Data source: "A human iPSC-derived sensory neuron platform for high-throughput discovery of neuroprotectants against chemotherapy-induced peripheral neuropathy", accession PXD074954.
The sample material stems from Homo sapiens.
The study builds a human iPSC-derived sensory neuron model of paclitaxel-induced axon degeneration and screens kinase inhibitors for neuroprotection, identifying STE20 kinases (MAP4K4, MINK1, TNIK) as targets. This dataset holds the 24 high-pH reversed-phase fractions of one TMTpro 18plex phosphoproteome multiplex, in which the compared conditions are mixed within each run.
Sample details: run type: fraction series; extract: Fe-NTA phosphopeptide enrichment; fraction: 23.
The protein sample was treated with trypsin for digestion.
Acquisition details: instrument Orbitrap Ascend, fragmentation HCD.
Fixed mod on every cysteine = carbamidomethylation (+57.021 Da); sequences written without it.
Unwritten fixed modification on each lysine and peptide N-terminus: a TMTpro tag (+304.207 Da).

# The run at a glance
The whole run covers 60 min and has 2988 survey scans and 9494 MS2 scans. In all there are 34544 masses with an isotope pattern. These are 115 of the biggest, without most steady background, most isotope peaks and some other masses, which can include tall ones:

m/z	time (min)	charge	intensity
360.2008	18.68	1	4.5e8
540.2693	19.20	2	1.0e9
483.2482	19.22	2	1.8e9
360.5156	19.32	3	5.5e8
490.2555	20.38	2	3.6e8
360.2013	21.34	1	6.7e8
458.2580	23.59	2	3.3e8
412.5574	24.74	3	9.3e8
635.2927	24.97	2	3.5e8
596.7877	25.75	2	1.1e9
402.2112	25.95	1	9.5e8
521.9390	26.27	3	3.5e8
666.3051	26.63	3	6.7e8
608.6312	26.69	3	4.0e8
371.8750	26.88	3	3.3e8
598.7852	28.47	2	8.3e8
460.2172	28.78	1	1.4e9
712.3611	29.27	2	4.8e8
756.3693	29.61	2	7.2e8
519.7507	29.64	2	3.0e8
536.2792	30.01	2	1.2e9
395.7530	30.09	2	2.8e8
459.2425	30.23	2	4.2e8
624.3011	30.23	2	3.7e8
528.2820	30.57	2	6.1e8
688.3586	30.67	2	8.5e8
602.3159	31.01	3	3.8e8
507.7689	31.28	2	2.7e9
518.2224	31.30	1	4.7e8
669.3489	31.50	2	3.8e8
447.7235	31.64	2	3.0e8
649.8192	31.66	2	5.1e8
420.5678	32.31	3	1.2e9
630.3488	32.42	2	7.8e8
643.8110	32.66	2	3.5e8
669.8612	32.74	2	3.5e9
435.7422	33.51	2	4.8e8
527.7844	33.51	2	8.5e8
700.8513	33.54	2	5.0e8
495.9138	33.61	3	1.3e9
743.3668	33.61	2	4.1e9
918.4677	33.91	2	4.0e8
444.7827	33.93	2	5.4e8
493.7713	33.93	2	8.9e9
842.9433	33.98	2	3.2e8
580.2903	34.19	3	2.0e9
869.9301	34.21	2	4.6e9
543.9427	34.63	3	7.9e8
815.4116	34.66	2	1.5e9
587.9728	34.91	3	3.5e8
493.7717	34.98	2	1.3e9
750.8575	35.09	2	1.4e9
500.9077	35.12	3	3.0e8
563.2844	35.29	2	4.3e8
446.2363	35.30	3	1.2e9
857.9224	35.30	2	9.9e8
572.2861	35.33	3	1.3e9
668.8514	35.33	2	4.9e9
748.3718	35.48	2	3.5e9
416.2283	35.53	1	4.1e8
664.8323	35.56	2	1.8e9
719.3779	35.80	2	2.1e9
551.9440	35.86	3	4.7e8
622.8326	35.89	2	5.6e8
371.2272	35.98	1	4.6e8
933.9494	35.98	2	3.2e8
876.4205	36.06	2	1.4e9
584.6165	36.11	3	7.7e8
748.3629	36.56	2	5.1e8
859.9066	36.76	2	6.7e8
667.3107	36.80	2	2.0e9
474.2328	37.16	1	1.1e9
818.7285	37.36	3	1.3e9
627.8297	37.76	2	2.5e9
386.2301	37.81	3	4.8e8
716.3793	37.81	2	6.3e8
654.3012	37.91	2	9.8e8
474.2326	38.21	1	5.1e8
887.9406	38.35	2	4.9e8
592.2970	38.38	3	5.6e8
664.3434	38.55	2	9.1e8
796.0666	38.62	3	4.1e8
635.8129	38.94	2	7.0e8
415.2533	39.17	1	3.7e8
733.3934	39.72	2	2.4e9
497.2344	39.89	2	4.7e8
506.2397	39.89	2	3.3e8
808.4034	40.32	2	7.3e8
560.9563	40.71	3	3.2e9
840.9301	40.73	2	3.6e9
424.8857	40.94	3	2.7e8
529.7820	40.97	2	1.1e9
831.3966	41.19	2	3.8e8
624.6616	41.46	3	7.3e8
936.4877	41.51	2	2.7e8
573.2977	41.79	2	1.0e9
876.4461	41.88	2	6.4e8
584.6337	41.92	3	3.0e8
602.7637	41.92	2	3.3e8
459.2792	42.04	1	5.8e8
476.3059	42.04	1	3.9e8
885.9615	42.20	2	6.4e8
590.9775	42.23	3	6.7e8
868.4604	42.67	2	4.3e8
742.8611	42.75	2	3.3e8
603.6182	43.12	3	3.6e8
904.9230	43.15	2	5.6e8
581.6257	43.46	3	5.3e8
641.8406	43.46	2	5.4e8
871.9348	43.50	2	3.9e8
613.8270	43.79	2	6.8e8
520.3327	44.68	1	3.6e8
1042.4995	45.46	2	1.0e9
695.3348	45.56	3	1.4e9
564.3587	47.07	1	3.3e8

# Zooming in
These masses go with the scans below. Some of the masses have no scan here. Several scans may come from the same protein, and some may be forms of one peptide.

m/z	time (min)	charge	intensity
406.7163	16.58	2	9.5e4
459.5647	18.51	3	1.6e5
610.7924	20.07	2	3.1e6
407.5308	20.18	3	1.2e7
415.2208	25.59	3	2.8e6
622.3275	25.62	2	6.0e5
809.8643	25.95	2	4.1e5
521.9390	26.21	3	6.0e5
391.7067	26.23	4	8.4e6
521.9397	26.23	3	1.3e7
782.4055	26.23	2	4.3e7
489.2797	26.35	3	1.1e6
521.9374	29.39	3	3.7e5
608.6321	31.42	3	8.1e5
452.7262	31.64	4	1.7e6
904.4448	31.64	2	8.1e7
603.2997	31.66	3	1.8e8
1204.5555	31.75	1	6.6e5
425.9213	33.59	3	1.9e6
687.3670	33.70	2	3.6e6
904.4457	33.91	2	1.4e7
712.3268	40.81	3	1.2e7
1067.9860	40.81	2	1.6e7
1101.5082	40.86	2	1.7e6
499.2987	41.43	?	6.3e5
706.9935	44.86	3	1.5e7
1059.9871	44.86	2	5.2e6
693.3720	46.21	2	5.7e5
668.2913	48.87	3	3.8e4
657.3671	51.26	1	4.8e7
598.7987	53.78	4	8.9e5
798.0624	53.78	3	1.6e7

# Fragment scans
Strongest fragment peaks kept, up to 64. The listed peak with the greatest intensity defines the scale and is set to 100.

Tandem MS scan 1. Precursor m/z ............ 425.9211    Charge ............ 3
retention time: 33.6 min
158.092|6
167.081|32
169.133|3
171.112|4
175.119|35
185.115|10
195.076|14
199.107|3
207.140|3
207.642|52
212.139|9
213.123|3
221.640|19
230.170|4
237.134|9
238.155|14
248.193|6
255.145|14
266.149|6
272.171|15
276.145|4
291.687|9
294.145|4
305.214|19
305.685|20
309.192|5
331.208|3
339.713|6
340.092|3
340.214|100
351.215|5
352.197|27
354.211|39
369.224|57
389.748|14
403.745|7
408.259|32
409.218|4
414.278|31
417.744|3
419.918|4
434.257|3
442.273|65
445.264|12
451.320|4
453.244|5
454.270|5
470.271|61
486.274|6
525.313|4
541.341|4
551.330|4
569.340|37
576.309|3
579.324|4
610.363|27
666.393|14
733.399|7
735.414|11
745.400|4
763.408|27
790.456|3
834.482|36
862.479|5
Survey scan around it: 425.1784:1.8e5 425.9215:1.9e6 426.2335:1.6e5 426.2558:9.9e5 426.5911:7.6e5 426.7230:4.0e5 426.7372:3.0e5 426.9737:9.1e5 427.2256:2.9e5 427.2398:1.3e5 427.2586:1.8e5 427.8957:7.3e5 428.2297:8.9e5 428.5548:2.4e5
Candidates, best first: {"HVS(-18.01)PVTPPR": "very likely, 90%"}
Protein: Disintegrin and metalloproteinase domain-containing protein 9 (ADAM9, Q13443)
Peak identities: 158.092: y1-17; 167.081: internal S(-18.01)P; 171.112: internal TP-28; 175.119: y1; 185.115: y3^2; 199.107: internal TP; 221.640: b1^2; 255.145: y2-17; 266.149: internal VS(-18.01)P; 272.171: y2; 305.214: intact tag; 305.685: b3^2; 351.215: y3-18; 352.197: y3-17; 354.211: b4^2; 369.224: y3; 403.745: b5^2; 414.278: a1; 417.744: y8^2; 419.918: parent-18^3; 442.273: b1; 445.264: b6-18^2; 453.244: y4-17; 454.270: b6^2; 470.271: y4; 541.341: b2; 569.340: y5; 610.363: b3; 666.393: y6; 735.414: y7; 834.482: y8

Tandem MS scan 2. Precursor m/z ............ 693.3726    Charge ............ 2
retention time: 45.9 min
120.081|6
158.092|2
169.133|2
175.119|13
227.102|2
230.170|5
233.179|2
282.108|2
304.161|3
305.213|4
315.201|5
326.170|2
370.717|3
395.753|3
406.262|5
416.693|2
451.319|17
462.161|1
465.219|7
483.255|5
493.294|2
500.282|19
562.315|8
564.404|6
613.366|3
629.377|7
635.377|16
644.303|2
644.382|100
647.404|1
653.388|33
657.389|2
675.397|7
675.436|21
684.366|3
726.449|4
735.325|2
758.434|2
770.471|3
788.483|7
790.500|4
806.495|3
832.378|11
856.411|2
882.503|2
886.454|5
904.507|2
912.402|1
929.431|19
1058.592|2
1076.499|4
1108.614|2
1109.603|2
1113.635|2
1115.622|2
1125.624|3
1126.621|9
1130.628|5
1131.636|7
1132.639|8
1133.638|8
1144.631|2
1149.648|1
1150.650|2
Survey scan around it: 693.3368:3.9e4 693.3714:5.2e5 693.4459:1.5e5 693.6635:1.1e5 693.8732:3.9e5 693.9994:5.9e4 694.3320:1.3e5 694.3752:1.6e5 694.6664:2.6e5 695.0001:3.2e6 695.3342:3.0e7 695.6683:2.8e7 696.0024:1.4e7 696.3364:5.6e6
Candidates, best first: {"TSS(+79.97)IIPVER": "near certain, 98%"}
Protein: Receptor-type tyrosine-protein phosphatase zeta (PTPRZ1, P23471)
Peak identities: 158.092: y1-17; 175.119: y1; 304.161: y2; 305.213: intact tag; 326.170: internal PVE; 406.262: b1; 483.255: y4-17; 493.294: b2; 500.282: y4; 562.315: b3-98; 613.366: y5; 644.382: parent-98^2; 675.397: b4-98; 684.366: parent-18^2; 726.449: y6; 788.483: b5-98; 882.503: y8-98; 886.454: b5; 1113.635: b8-98

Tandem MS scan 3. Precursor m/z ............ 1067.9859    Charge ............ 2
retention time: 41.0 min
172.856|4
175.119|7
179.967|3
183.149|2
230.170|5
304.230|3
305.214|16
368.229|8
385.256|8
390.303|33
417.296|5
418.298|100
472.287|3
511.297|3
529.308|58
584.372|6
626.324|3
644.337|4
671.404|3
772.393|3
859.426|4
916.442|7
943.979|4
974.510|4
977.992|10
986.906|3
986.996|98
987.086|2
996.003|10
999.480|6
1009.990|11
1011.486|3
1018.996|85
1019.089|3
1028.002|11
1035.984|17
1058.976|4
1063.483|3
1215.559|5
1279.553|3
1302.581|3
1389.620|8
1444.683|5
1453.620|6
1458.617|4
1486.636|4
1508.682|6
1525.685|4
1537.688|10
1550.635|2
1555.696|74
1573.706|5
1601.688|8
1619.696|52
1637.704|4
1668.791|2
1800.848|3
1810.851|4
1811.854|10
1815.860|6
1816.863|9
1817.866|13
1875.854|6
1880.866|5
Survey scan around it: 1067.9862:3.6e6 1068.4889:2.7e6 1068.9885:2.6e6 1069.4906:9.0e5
Candidates, best first: {"LPS(+79.97)SSSEM(+15.99)GSQDGSPLR": "very likely, 95%"}
Protein: Glutathione hydrolase 7 (GGT7, Q9UJ14)
Peak identities: 175.119: y1; 305.214: intact tag; 368.229: y3-17; 385.256: y3; 390.303: a1; 418.298: b1; 472.287: y4; 511.297: y5-18; 529.308: y5; 584.372: b3-98; 626.324: y6-18; 644.337: y6; 671.404: b4-98; 772.393: y7; 859.426: y8; 916.442: y9; 974.510: b7-98; 999.480: y10-64; 1018.996: parent-98^2; 1035.984: parent-64^2; 1058.976: parent-18^2; 1063.483: y10; 1215.559: y12-64; 1279.553: y12; 1389.620: y14-64; 1453.620: y14; 1508.682: b12-98; 1619.696: y16-98

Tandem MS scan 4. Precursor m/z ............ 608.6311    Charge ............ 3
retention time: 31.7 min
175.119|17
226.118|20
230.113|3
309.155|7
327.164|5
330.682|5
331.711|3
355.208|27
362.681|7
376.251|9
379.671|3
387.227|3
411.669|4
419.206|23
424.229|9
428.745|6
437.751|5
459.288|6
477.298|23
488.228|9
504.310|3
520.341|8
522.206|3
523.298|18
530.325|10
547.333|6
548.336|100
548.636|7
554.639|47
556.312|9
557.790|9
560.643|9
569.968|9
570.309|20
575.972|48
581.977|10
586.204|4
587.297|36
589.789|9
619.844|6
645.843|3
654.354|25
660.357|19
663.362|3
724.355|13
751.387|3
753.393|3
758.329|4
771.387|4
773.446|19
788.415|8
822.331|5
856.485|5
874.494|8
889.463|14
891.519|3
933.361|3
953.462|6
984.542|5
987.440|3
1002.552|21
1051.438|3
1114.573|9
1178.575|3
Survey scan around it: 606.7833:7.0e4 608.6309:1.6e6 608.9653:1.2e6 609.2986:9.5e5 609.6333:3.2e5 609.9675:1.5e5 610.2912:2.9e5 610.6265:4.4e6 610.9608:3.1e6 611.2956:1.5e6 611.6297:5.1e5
Candidates, best first: {"ATAPQTQHVS(+79.97)PM(+15.99)R": "near certain, 99%"}
Protein: Elongation factor 1-delta (EEF1D, P29692)
Peak identities: 175.119: y1; 226.118: internal PQ; 230.113: internal QT; 309.155: internal PQT-18; 327.164: internal PQT; 355.208: y3-64; 362.681: y6-98^2; 376.251: b1; 379.671: y6-64^2; 411.669: y6^2; 419.206: y3; 459.288: b2-18; 477.298: b2; 488.228: y4-98; 520.341: a3; 522.206: y4-64; 530.325: b3-18; 548.336: b3; 570.309: b8^2; 575.972: parent-98^3; 586.204: y4; 587.297: y5-98; 589.789: y10-98^2; 619.844: b9^2; 654.354: b10-98^2; 724.355: y6-98; 758.329: y6-64; 773.446: b5; 822.331: y6; 856.485: b6-18; 874.494: b6; 933.361: y7-17; 953.462: y8-98; 984.542: b7-18; 987.440: y8-64; 1002.552: b7; 1051.438: y8; 1178.575: y10-98

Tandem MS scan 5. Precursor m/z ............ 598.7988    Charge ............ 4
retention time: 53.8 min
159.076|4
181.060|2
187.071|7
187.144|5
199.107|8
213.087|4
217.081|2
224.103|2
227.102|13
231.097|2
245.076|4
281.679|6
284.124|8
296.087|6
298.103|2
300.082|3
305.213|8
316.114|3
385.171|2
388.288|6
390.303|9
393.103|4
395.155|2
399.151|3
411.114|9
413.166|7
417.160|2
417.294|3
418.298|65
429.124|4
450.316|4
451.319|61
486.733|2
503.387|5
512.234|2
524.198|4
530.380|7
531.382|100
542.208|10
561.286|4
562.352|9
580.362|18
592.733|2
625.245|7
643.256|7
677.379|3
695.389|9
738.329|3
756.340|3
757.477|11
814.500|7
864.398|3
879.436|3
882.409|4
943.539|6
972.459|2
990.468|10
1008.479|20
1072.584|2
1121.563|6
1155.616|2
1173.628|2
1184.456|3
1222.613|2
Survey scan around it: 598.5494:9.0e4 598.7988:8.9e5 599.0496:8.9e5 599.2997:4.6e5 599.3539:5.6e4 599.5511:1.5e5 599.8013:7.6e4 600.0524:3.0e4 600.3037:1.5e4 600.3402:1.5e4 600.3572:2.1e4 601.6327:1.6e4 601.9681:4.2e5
Candidates, best first: {"LLPEGEETLES(+79.97)DDEK": "near certain, 99%"}
Protein: UPF0690 protein C1orf52 (C1orf52, Q8N6N3)
Peak identities: 159.076: internal EG-28; 187.071: internal EG; 199.107: internal PE-28; 213.087: internal ET-18; 217.081: internal DE-28; 227.102: internal PE; 231.097: internal ET; 245.076: internal DE; 281.679: y2-18^2; 284.124: internal PEG; 298.103: internal EGE-18; 305.213: intact tag; 316.114: internal EGE; 390.303: a1; 413.166: internal PEGE; 417.160: internal GEET; 418.298: b1; 451.319: y1; 503.387: a2; 531.382: b2; 542.208: internal PEGEE; 561.286: y7-98^2; 562.352: y2-18; 580.362: y2; 643.256: internal PEGEET; 677.379: y3-18; 695.389: y3; 757.477: b4; 814.500: b5; 879.436: y5-98; 882.409: y13-98^2; 943.539: b6; 1008.479: y6-98; 1072.584: b7; 1121.563: y7-98; 1155.616: b8-18; 1173.628: b8; 1222.613: y8-98

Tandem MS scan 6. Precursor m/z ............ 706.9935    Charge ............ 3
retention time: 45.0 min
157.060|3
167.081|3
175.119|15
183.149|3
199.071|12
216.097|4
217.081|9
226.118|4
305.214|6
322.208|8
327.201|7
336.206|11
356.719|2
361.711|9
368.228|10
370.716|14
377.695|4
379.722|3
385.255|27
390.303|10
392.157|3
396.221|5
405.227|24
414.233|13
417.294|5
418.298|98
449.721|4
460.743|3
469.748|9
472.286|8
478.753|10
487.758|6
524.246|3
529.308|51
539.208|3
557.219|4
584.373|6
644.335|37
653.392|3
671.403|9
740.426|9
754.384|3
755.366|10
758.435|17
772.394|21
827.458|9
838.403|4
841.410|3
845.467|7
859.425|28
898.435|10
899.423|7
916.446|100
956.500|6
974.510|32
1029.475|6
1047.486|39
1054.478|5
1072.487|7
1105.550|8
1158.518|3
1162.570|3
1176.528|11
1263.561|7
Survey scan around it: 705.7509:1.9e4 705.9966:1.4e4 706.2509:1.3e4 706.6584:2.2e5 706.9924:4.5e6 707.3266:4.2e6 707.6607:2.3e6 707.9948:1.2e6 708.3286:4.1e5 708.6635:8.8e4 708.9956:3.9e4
Against scan 3, this peptide measures about 16.00 Da lighter. Recurring here: that scan's y1, y3, y4, y5, y6, y7, y8 and y9. Shifted by that mass: that scan's y10 to 1047.486, y12 to 1263.561.
Candidates, best first: {"LPS(+79.97)SSSEMGSQDGSPLR": "likely, 80%", "LPSS(+79.97)SSEMGSQDGSPLR": "long shot, 20%"}
Localization is not certain.
Protein: Glutathione hydrolase 7 (GGT7, Q9UJ14)
Peak identities (first sequence): 175.119: y1; 199.071: internal SE-18; 216.097: internal SQ; 217.081: internal SE; 305.214: intact tag; 368.228: y3-17; 377.695: y7-18^2; 385.255: y3; 390.303: a1; 418.298: b1; 449.721: y9-18^2; 472.286: y4; 524.246: y10^2; 529.308: y5; 584.373: b3-98; 644.335: y6; 671.403: b4-98; 754.384: y7-18; 755.366: y7-17; 758.435: b5-98; 772.394: y7; 838.403: b5-18; 841.410: y8-18; 845.467: b6-98; 859.425: y8; 898.435: y9-18; 899.423: y9-17; 916.446: y9; 974.510: b7-98; 1029.475: y10-18; 1047.486: y10; 1054.478: b7-18; 1072.487: b7; 1105.550: b8-98; 1158.518: y11-18; 1162.570: b9-98; 1176.528: y11; 1263.561: y12

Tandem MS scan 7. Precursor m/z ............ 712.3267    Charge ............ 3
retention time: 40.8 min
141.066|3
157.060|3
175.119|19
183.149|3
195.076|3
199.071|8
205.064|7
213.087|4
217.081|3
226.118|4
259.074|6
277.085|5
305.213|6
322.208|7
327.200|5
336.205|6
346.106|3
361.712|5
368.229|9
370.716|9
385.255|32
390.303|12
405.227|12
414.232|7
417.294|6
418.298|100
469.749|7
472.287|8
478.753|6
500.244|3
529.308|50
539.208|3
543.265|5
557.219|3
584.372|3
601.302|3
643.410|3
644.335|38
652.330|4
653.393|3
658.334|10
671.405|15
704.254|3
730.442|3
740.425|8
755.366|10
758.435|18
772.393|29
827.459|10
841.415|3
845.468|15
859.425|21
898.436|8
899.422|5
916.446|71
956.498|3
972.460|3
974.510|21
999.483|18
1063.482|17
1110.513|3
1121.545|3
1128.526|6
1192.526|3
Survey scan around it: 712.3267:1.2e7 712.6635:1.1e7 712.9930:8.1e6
The same neutral mass as scan 3, in a different charge state and at about the same time. Recurring here: scan 3's y3, y4, y5, y6, y7, y8, y9 and y10.
Candidates, best first: {"LPS(+79.97)SSSEM(+15.99)GSQDGSPLR": "toss-up, 55%", "LPSS(+79.97)SSEM(+15.99)GSQDGSPLR": "toss-up, 40%"}
Localization is not certain.
Protein: Glutathione hydrolase 7 (GGT7, Q9UJ14)
Peak identities (first sequence): 175.119: y1; 199.071: internal SE-18; 205.064: internal M(+15.99)G; 217.081: internal SE; 259.074: internal EM(+15.99)-18; 277.085: internal EM(+15.99); 305.213: intact tag; 368.229: y3-17; 385.255: y3; 390.303: a1; 418.298: b1; 472.287: y4; 529.308: y5; 584.372: b3-98; 644.335: y6; 671.405: b4-98; 755.366: y7-17; 758.435: b5-98; 772.393: y7; 841.415: y8-18; 845.468: b6-98; 859.425: y8; 898.436: y9-18; 899.422: y9-17; 916.446: y9; 974.510: b7-98; 999.483: y10-64; 1063.482: y10; 1121.545: b8-98; 1128.526: y11-64; 1192.526: y11

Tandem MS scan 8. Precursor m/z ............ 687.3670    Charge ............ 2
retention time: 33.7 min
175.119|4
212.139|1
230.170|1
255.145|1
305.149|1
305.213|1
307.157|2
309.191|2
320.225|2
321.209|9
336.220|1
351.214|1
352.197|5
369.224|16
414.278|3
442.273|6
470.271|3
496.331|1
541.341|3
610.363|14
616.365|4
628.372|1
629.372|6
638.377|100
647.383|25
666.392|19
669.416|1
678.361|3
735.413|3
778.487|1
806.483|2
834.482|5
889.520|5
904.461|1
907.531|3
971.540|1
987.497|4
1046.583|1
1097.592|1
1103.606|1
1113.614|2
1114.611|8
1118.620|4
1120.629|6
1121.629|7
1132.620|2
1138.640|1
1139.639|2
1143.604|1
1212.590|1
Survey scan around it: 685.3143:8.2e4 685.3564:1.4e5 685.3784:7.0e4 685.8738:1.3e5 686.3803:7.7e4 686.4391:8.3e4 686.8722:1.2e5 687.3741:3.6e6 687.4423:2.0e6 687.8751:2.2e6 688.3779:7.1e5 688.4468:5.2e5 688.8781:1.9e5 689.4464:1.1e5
Against scan 1, the neutral mass is about 97.98 Da heavier. Shared peaks include that scan's b1, b2, y1, y3, y4 and y6.
Candidates, best first: {"HVS(+79.97)PVTPPR": "near certain, 99%"}
Protein: Disintegrin and metalloproteinase domain-containing protein 9 (ADAM9, Q13443)
Peak identities: 175.119: y1; 255.145: y2-17; 305.213: intact tag; 351.214: y3-18; 352.197: y3-17; 369.224: y3; 414.278: a1; 442.273: b1; 470.271: y4; 541.341: b2; 610.363: b3-98; 638.377: parent-98^2; 666.392: y6; 678.361: parent-18^2; 735.413: y7-98; 806.483: b5-98; 834.482: y8-98; 904.461: b5; 907.531: b6-98; 987.497: b6-18

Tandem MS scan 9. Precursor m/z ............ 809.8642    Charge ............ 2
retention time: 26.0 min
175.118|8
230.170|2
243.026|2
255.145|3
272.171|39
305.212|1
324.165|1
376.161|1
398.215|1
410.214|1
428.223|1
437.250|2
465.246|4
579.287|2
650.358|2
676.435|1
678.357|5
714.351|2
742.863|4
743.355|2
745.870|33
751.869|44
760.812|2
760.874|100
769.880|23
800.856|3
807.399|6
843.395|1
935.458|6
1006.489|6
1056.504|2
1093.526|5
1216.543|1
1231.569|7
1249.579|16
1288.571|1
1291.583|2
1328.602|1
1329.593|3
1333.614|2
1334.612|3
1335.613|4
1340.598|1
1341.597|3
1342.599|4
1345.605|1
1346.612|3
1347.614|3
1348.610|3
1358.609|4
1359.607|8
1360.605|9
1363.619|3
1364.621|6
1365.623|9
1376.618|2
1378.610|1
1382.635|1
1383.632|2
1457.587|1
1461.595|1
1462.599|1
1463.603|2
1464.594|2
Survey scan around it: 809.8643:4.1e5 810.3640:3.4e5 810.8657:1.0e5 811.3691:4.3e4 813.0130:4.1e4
Candidates, best first: {"CGGVEQASSS(+79.97)PR": "very likely, 95%"}
Protein: Zinc finger MYM-type protein 4 (ZMYM4, Q5VZL5)
Peak identities: 175.118: y1; 255.145: y2-17; 272.171: y2; 305.212: intact tag; 428.223: y4-98; 437.250: a1; 465.246: b1; 579.287: b3; 650.358: a4; 678.357: b4; 714.351: y7-98; 760.874: parent-98^2; 800.856: parent-18^2; 807.399: b5; 843.395: y8-98; 935.458: b6; 1006.489: b7; 1056.504: y11-98; 1093.526: b8; 1249.579: b10-98

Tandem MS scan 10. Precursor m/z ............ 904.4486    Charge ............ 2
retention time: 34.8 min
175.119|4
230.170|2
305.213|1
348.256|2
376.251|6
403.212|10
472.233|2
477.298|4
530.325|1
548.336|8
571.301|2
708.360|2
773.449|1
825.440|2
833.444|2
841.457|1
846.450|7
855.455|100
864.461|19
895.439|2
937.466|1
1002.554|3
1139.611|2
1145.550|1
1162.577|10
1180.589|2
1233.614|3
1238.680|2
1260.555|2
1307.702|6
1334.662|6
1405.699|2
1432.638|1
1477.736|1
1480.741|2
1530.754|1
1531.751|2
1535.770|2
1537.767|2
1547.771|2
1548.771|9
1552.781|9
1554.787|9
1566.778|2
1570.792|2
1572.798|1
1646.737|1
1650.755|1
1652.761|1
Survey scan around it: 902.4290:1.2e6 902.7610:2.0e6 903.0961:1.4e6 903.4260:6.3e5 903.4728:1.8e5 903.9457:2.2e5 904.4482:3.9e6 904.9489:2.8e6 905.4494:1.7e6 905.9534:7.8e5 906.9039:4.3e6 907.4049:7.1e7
Against scan 4, the neutral mass is about 15.99 Da lighter. Shared peaks include that scan's b1, b2, b3, b5, b7 and y1. Moved by the same mass: that scan's y3 to 403.212.
Candidates, best first: {"ATAPQTQHVS(+79.97)PMR": "near certain, 99%"}
Protein: Elongation factor 1-delta (EEF1D, P29692)
Peak identities: 175.119: y1; 305.213: intact tag; 348.256: a1; 376.251: b1; 403.212: y3; 472.233: y4-98; 477.298: b2; 530.325: b3-18; 548.336: b3; 571.301: y5-98; 708.360: y6-98; 773.449: b5; 855.455: parent-98^2; 895.439: parent-18^2; 937.466: y8-98; 1002.554: b7; 1139.611: b8; 1162.577: y10-98; 1233.614: y11-98; 1238.680: b9; 1260.555: y10; 1307.702: b10-98; 1334.662: y12-98; 1432.638: y12

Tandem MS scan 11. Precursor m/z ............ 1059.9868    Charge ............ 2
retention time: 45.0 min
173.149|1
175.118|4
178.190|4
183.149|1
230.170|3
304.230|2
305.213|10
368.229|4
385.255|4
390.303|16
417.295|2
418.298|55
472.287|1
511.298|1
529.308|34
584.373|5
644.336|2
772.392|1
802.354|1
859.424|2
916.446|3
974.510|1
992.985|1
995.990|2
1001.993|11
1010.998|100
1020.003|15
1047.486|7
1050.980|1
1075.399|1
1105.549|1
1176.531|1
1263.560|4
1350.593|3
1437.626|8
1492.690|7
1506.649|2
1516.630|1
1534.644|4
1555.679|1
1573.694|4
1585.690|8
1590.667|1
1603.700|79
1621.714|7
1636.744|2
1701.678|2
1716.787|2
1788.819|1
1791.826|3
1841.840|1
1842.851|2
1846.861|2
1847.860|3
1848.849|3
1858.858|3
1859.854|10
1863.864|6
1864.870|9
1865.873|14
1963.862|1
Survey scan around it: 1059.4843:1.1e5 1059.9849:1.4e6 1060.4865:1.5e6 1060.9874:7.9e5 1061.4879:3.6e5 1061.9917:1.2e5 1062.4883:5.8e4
Relative to scan 3, the neutral mass is about 16.00 Da lighter. Recurring here: scan 3's y1, y3, y4, y5, y6, y7, y8 and y9. Moved by the same mass: that scan's y10 to 1047.486, y12 to 1263.560, y14 to 1437.626.
Candidates, best first: {"LPS(+79.97)SSSEMGSQDGSPLR": "near certain, 98%"}
Protein: Glutathione hydrolase 7 (GGT7, Q9UJ14)
Peak identities: 175.118: y1; 305.213: intact tag; 368.229: y3-17; 385.255: y3; 390.303: a1; 418.298: b1; 472.287: y4; 511.298: y5-18; 529.308: y5; 584.373: b3-98; 644.336: y6; 772.392: y7; 802.354: y16-98^2; 859.424: y8; 916.446: y9; 974.510: b7-98; 1010.998: parent-98^2; 1047.486: y10; 1050.980: parent-18^2; 1105.549: b8-98; 1176.531: y11; 1263.560: y12; 1350.593: y13; 1437.626: y14; 1492.690: b12-98; 1506.649: y15-98; 1590.667: b12; 1603.700: y16-98; 1636.744: b14-98; 1701.678: y16

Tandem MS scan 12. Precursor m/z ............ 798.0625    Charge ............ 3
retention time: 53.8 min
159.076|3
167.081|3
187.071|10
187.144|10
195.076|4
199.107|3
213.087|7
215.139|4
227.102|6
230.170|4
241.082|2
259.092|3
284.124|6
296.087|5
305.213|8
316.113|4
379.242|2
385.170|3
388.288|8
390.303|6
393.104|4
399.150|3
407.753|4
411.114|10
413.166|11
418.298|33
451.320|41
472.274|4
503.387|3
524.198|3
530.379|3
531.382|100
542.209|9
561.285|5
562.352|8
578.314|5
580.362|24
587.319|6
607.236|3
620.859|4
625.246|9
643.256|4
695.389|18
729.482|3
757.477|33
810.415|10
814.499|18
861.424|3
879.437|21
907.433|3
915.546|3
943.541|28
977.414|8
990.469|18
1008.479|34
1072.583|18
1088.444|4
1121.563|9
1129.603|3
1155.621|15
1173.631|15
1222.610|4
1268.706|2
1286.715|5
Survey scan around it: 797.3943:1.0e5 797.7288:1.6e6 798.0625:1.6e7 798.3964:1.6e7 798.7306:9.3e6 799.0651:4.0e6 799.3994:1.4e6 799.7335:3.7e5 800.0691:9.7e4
The same neutral mass as scan 5, at another charge and at about the same time. Shared peaks include that scan's b4, b5, b6, b7, b8, y1, y2 and y3.
Candidates, best first: {"LLPEGEETLES(+79.97)DDEK": "near certain, 99%"}
Protein: UPF0690 protein C1orf52 (C1orf52, Q8N6N3)
Peak identities: 159.076: internal EG-28; 187.071: internal EG; 187.144: internal TL-28; 199.107: internal PE-28; 215.139: internal TL; 227.102: internal PE; 241.082: internal EE-18; 259.092: internal EE; 284.124: internal PEG; 305.213: intact tag; 316.113: internal EGE; 390.303: a1; 413.166: internal PEGE; 418.298: b1; 451.320: y1; 503.387: a2; 531.382: b2; 542.209: internal PEGEE; 561.285: y7-98^2; 562.352: y2-18; 580.362: y2; 643.256: internal PEGEET; 695.389: y3; 729.482: a4; 757.477: b4; 810.415: y4; 814.499: b5; 879.437: y5-98; 915.546: a6; 943.541: b6; 977.414: y5; 1008.479: y6-98; 1072.583: b7; 1088.444: y6-18; 1121.563: y7-98; 1155.621: b8-18; 1173.631: b8; 1222.610: y8-98; 1268.706: b9-18; 1286.715: b9

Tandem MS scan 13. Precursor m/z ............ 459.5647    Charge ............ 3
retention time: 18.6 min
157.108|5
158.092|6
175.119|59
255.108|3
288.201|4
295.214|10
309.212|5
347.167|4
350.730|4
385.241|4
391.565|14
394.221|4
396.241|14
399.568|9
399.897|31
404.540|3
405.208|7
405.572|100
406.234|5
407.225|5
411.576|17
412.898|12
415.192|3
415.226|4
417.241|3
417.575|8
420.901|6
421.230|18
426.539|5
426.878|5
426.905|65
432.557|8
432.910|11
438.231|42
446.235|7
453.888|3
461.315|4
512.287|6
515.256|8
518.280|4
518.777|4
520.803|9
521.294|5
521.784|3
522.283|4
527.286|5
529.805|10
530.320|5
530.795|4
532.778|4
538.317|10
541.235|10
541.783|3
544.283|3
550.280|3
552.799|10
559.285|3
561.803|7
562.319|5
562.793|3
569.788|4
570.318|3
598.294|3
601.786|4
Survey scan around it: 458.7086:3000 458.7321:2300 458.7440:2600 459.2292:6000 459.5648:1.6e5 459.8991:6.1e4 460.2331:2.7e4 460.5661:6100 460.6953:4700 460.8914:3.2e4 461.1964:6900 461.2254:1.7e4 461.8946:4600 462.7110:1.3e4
Candidates, best first: {"RRM(+15.99)S(+79.97)VGDR": "near certain, 99%"}
Protein: Tensin-1 (TNS1, Q9HBL0)
Peak identities: 157.108: y1-18; 158.092: y1-17; 175.119: y1; 309.212: b2^2; 347.167: y3; 417.241: b4-98^2; 426.905: parent-98^3; 438.231: parent-64^3; 446.235: y4; 453.888: parent-17^3; 461.315: b1; 515.256: y5-98; 552.799: b7-98^2; 601.786: b7^2

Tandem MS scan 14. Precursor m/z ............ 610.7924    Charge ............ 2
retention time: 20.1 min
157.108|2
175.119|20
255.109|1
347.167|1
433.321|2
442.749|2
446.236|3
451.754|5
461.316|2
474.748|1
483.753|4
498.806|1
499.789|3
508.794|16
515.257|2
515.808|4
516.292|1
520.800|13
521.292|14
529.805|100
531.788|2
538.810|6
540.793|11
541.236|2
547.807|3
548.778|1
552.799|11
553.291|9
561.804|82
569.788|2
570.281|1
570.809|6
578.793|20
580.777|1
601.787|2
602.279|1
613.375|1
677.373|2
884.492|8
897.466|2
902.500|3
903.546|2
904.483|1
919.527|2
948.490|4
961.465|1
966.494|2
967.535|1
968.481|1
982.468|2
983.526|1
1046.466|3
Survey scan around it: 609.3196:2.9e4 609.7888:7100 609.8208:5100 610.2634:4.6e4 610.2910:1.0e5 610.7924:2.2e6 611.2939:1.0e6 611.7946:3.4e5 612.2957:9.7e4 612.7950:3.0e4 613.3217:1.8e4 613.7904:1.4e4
Relative to scan 13, this peptide measures about 156.10 Da lighter. Shared peaks include that scan's b1, y1, y3 and y4.
Candidates, best first: {"RM(+15.99)S(+79.97)VGDR": "near certain, 99%"}
Protein: Tensin-1 (TNS1, Q9HBL0)
Peak identities: 157.108: y1-18; 175.119: y1; 347.167: y3; 433.321: a1; 446.236: y4; 461.316: b1; 474.748: b6-98^2; 515.257: y5-98; 561.804: parent-98^2; 578.793: parent-64^2; 601.787: parent-18^2; 602.279: parent-17^2; 677.373: b3-98; 948.490: b6-98; 982.468: b6-64; 1046.466: b6

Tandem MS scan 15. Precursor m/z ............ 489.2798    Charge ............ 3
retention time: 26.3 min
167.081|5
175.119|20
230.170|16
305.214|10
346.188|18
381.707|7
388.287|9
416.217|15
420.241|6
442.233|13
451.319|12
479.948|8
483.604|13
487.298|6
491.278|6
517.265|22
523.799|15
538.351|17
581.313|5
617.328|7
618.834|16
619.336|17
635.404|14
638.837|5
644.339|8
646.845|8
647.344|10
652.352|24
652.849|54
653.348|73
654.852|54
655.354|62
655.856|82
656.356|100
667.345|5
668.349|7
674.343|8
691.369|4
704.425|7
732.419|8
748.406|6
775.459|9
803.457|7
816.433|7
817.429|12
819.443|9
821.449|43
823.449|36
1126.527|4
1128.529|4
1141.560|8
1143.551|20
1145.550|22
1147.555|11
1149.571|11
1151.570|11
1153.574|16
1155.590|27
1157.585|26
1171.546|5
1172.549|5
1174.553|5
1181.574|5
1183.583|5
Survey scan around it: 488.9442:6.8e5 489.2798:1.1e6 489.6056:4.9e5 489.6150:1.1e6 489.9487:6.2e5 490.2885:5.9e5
Candidates, best first: {"DRDAS(-18.01)PSK": "toss-up, 40%"}
Protein: Probable ATP-dependent RNA helicase DDX23 (DDX23, Q9BUQ8), if the peptide is right
Peak identities: 305.214: intact tag; 346.188: b3^2; 381.707: b4^2; 416.217: b5^2; 420.241: b1; 451.319: y1; 483.604: parent-17^3; 523.799: y7^2; 538.351: y2; 635.404: y3; 674.343: b3-17; 691.369: b3; 704.425: y4; 775.459: y5

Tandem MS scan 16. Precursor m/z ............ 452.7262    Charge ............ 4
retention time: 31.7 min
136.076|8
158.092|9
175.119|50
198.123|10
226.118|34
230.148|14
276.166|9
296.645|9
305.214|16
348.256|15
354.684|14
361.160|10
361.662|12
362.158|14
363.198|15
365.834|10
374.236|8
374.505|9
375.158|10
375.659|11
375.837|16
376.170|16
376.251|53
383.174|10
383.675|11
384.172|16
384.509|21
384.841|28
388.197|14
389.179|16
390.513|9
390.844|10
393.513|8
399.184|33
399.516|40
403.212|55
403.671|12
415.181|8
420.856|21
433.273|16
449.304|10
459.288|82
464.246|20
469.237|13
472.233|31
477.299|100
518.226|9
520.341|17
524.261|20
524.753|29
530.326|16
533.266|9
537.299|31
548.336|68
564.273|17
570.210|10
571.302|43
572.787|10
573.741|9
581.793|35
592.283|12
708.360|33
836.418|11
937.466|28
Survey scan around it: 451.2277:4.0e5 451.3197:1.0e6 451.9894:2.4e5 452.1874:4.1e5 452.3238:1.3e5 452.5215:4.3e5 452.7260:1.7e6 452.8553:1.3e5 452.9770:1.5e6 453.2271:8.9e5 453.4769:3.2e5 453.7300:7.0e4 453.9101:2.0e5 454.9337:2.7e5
Same neutral mass as scan 10, in a different charge state, but 3 min earlier. Recurring here: scan 10's b1, b2, b3, y1 and y3.
Candidates, best first: {"ATAPQTQHVS(+79.97)PMR": "near certain, 99%"}
Protein: Elongation factor 1-delta (EEF1D, P29692)
Peak identities: 158.092: y1-17; 175.119: y1; 198.123: internal PQ-28; 226.118: internal PQ; 305.214: intact tag; 348.256: a1; 354.684: y6-98^2; 376.251: b1; 403.212: y3; 403.671: y6^2; 420.856: y10^3; 449.304: a2; 459.288: b2-18; 469.237: y8-98^2; 472.233: y4-98; 477.299: b2; 518.226: y8^2; 520.341: a3; 530.326: b3-18; 533.266: y9-98^2; 548.336: b3; 570.210: y4; 571.302: y5-98; 573.741: y9-17^2; 581.793: y10-98^2; 592.283: internal PQTQH; 708.360: y6-98; 836.418: y7-98; 937.466: y8-98

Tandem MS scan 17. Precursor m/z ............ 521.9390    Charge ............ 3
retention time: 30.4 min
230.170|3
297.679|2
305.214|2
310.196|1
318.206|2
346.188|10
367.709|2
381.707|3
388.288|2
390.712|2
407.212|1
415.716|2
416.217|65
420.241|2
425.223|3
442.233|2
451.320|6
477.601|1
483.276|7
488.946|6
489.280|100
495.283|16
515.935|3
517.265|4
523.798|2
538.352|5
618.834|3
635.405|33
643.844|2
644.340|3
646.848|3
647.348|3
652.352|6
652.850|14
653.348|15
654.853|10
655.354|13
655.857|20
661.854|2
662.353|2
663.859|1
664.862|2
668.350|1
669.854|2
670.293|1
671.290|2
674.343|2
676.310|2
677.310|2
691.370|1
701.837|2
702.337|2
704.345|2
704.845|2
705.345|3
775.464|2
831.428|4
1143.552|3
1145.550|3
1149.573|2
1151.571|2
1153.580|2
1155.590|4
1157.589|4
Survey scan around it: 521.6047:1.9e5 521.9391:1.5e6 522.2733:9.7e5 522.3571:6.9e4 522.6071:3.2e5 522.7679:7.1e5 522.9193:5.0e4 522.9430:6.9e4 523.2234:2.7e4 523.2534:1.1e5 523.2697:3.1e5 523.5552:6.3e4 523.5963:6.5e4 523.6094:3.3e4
Candidates, best first: {"DRDAS(+79.97)PSK": "near certain, 99%"}
Protein: Probable ATP-dependent RNA helicase DDX23 (DDX23, Q9BUQ8)
Peak identities: 305.214: intact tag; 318.206: y3^2; 346.188: b3^2; 381.707: b4^2; 416.217: b5-98^2; 420.241: b1; 451.320: y1; 489.280: parent-98^3; 515.935: parent-18^3; 523.798: y7-98^2; 538.352: y2; 635.405: y3; 674.343: b3-17; 691.370: b3; 775.464: y5-98; 831.428: b5-98

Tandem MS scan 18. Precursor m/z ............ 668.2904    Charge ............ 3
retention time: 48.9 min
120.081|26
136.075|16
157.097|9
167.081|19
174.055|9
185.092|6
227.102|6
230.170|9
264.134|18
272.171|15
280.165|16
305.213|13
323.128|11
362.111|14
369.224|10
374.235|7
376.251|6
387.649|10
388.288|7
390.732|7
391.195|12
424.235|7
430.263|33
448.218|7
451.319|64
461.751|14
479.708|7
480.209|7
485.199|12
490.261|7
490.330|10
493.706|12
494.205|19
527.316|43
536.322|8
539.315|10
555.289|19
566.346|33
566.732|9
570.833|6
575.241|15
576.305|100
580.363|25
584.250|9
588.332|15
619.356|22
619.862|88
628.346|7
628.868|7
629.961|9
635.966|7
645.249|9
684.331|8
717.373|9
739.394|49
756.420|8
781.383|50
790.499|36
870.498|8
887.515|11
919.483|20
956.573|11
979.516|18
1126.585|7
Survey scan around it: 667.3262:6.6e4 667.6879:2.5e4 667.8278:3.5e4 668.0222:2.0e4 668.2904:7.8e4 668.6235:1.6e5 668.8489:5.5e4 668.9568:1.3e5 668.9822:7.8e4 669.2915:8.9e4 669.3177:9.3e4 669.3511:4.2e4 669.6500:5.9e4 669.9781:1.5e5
Candidates, best first: unknown

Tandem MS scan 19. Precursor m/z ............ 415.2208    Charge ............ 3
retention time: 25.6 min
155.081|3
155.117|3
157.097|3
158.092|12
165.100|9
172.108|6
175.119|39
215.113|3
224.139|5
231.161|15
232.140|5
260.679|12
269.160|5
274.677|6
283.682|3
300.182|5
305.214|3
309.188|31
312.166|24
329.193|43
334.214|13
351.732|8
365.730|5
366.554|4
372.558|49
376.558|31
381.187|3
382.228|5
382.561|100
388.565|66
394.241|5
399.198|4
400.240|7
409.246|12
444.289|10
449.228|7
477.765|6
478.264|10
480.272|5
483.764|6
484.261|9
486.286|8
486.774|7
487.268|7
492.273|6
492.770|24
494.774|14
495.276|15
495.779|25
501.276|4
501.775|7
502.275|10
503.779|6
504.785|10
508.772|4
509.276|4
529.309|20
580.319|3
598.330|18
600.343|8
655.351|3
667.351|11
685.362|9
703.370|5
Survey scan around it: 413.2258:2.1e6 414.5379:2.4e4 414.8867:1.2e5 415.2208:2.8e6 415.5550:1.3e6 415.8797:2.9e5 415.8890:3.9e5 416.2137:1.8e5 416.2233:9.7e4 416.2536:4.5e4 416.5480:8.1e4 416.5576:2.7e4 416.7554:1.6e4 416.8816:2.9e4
Candidates, best first: {"RSS(+79.97)LSPGR": "very likely, 85%", "SRS(+79.97)LSPGR": "long shot, 5%"}
Protein: Probable ATP-dependent RNA helicase DDX23 (DDX23, Q9BUQ8)
Peak identities (first sequence): 155.081: internal PG; 158.092: y1-17; 165.100: y3^2; 175.119: y1; 215.113: y2-17; 231.161: b1^2; 232.140: y2; 274.677: b2^2; 305.214: intact tag; 309.188: b3-98^2; 312.166: y3-17; 329.193: y3; 365.730: b4-98^2; 382.561: parent-98^3; 399.198: y4-17; 409.246: b5-98^2; 449.228: b5-18^2; 486.286: b7-98^2; 529.309: y5; 598.330: y6-98; 685.362: y7-98

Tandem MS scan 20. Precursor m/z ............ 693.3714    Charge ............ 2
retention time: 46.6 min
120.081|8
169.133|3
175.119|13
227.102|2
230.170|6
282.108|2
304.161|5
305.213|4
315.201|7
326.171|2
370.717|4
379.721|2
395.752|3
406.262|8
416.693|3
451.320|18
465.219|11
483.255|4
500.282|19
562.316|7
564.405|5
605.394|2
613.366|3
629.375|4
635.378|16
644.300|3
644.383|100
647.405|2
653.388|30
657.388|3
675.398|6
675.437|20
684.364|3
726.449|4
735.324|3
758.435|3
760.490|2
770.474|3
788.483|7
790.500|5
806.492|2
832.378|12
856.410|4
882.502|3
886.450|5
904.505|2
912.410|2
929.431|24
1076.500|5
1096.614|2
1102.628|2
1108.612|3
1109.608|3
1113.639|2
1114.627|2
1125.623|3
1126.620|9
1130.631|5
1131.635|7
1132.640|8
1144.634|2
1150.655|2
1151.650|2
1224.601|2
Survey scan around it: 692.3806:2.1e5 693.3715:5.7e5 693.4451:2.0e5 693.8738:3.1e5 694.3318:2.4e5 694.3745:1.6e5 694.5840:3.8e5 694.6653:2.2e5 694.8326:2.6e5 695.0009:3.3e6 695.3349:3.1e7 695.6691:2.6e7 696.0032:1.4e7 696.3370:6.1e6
Same precursor as scan 2. Shared peaks include that scan's b1, y1, y2, y4, y5 and y6.
Candidates, best first: {"TSS(+79.97)IIPVER": "likely, 70%", "TS(+79.97)SIIPVER": "long shot, 30%"}
Localization is not certain.
Protein: Receptor-type tyrosine-protein phosphatase zeta (PTPRZ1, P23471)
Peak identities (first sequence): 175.119: y1; 304.161: y2; 305.213: intact tag; 326.171: internal PVE; 406.262: b1; 483.255: y4-17; 500.282: y4; 562.316: b3-98; 613.366: y5; 644.383: parent-98^2; 675.398: b4-98; 684.364: parent-18^2; 726.449: y6; 788.483: b5-98; 882.502: y8-98; 1113.639: b8-98

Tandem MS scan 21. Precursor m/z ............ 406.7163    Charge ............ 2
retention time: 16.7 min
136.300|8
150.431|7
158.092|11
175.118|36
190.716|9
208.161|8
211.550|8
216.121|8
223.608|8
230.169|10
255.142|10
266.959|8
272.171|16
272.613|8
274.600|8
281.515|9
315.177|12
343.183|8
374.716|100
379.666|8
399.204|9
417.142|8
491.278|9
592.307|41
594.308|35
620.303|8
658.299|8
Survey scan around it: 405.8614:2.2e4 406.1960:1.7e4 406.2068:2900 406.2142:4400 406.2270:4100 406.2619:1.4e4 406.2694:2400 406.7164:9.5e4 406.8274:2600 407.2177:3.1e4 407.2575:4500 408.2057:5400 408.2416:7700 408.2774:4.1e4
Candidates, best first: not identified

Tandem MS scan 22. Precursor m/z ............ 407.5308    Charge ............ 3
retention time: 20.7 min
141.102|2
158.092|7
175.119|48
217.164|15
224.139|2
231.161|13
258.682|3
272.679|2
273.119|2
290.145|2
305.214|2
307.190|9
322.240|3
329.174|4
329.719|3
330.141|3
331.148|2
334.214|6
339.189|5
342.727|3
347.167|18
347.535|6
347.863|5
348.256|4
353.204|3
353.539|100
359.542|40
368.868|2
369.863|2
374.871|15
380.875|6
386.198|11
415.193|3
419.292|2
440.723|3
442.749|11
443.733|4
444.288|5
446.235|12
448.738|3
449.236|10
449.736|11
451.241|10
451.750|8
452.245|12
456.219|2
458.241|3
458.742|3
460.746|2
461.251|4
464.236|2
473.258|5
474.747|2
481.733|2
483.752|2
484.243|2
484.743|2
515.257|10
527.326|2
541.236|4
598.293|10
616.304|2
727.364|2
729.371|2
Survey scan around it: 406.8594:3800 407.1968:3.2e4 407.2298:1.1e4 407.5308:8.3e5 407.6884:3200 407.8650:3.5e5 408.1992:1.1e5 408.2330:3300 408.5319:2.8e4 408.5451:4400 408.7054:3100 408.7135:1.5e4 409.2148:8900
The same neutral mass as scan 14, at another charge. Shared peaks include that scan's y1, y3 and y4.
Candidates, best first: {"RM(+15.99)S(+79.97)VGDR": "near certain, 99%"}
Protein: Tensin-1 (TNS1, Q9HBL0)
Peak identities: 158.092: y1-17; 175.119: y1; 231.161: b1^2; 273.119: y2-17; 290.145: y2; 305.214: intact tag; 330.141: y3-17; 339.189: b3-98^2; 347.167: y3; 374.871: parent-98^3; 386.198: parent-64^3; 446.235: y4; 474.747: b6-98^2; 515.257: y5-98

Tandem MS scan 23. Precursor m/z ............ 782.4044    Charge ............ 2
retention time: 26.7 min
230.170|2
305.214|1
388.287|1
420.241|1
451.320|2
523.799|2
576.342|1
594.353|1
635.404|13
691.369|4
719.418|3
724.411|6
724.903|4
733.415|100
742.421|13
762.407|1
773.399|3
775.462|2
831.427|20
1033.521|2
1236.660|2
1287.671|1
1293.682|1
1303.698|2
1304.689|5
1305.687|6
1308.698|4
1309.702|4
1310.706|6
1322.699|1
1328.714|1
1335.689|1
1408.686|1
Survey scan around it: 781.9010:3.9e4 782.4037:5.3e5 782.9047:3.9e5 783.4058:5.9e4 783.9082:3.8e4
Same neutral mass as scan 17, in a different charge state, but 4 min earlier. Recurring here: that scan's b1, b3, y1 and y3.
Candidates, best first: {"DRDAS(+79.97)PSK": "near certain, 99%"}
Protein: Probable ATP-dependent RNA helicase DDX23 (DDX23, Q9BUQ8)
Peak identities: 305.214: intact tag; 420.241: b1; 451.320: y1; 523.799: y7-98^2; 576.342: b2; 635.404: y3; 691.369: b3; 733.415: parent-98^2; 762.407: b4; 773.399: parent-18^2; 775.462: y5-98; 831.427: b5-98

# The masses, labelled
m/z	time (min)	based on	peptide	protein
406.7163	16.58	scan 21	unlabelled	-
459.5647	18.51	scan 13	RRM(+15.99)S(+79.97)VGDR	TNS1
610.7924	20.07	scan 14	RM(+15.99)S(+79.97)VGDR	TNS1
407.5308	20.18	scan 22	RM(+15.99)S(+79.97)VGDR	TNS1
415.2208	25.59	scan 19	RSS(+79.97)LSPGR (site uncertain)	DDX23
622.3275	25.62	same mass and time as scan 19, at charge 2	RSS(+79.97)LSPGR (site uncertain)	DDX23
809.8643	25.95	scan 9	CGGVEQASSS(+79.97)PR	ZMYM4
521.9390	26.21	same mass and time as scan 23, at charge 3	DRDAS(+79.97)PSK	DDX23
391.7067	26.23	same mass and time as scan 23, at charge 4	DRDAS(+79.97)PSK	DDX23
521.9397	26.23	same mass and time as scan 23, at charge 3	DRDAS(+79.97)PSK	DDX23
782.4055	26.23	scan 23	DRDAS(+79.97)PSK	DDX23
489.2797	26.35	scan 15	DRDAS(-18.01)PSK (only a guess)	DDX23, if the peptide is right
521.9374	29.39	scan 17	DRDAS(+79.97)PSK	DDX23
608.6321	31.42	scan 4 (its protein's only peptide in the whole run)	ATAPQTQHVS(+79.97)PM(+15.99)R	EEF1D (rests on one peptide)
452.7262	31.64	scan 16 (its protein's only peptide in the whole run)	ATAPQTQHVS(+79.97)PMR	EEF1D (rests on one peptide)
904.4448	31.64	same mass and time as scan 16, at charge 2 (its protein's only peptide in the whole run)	ATAPQTQHVS(+79.97)PMR	EEF1D (rests on one peptide)
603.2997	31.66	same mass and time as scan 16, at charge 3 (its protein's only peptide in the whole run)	ATAPQTQHVS(+79.97)PMR	EEF1D (rests on one peptide)
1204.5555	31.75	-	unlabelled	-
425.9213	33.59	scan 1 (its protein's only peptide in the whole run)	HVS(-18.01)PVTPPR	ADAM9 (rests on one peptide)
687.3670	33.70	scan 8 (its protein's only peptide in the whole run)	HVS(+79.97)PVTPPR	ADAM9 (rests on one peptide)
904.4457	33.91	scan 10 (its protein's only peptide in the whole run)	ATAPQTQHVS(+79.97)PMR	EEF1D (rests on one peptide)
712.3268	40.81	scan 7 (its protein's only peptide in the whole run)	LPS(+79.97)SSSEM(+15.99)GSQDGSPLR (site uncertain)	GGT7 (rests on one peptide)
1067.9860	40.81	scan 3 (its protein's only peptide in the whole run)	LPS(+79.97)SSSEM(+15.99)GSQDGSPLR	GGT7 (rests on one peptide)
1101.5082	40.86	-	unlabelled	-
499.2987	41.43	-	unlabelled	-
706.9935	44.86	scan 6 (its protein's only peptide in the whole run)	LPS(+79.97)SSSEMGSQDGSPLR (site uncertain)	GGT7 (rests on one peptide)
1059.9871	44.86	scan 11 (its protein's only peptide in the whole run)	LPS(+79.97)SSSEMGSQDGSPLR	GGT7 (rests on one peptide)
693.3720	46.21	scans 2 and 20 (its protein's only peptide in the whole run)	TSS(+79.97)IIPVER	PTPRZ1 (rests on one peptide)
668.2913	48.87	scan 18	unlabelled	-
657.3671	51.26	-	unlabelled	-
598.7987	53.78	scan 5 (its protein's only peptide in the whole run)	LLPEGEETLES(+79.97)DDEK	C1orf52 (rests on one peptide)
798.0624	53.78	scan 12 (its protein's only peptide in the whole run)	LLPEGEETLES(+79.97)DDEK	C1orf52 (rests on one peptide)

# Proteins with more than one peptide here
- Scans 13, 14 and 22: 2 peptides of Tensin-1 (TNS1, Q9HBL0). These scans cover residues 1494-1501 of its 1839 residues.
- Scans 17, 19 and 23: 2 peptides of Probable ATP-dependent RNA helicase DDX23 (DDX23, Q9BUQ8). These scans cover residues 10-17 and 105-112 of its 820 residues. Scan 15 may belong here too.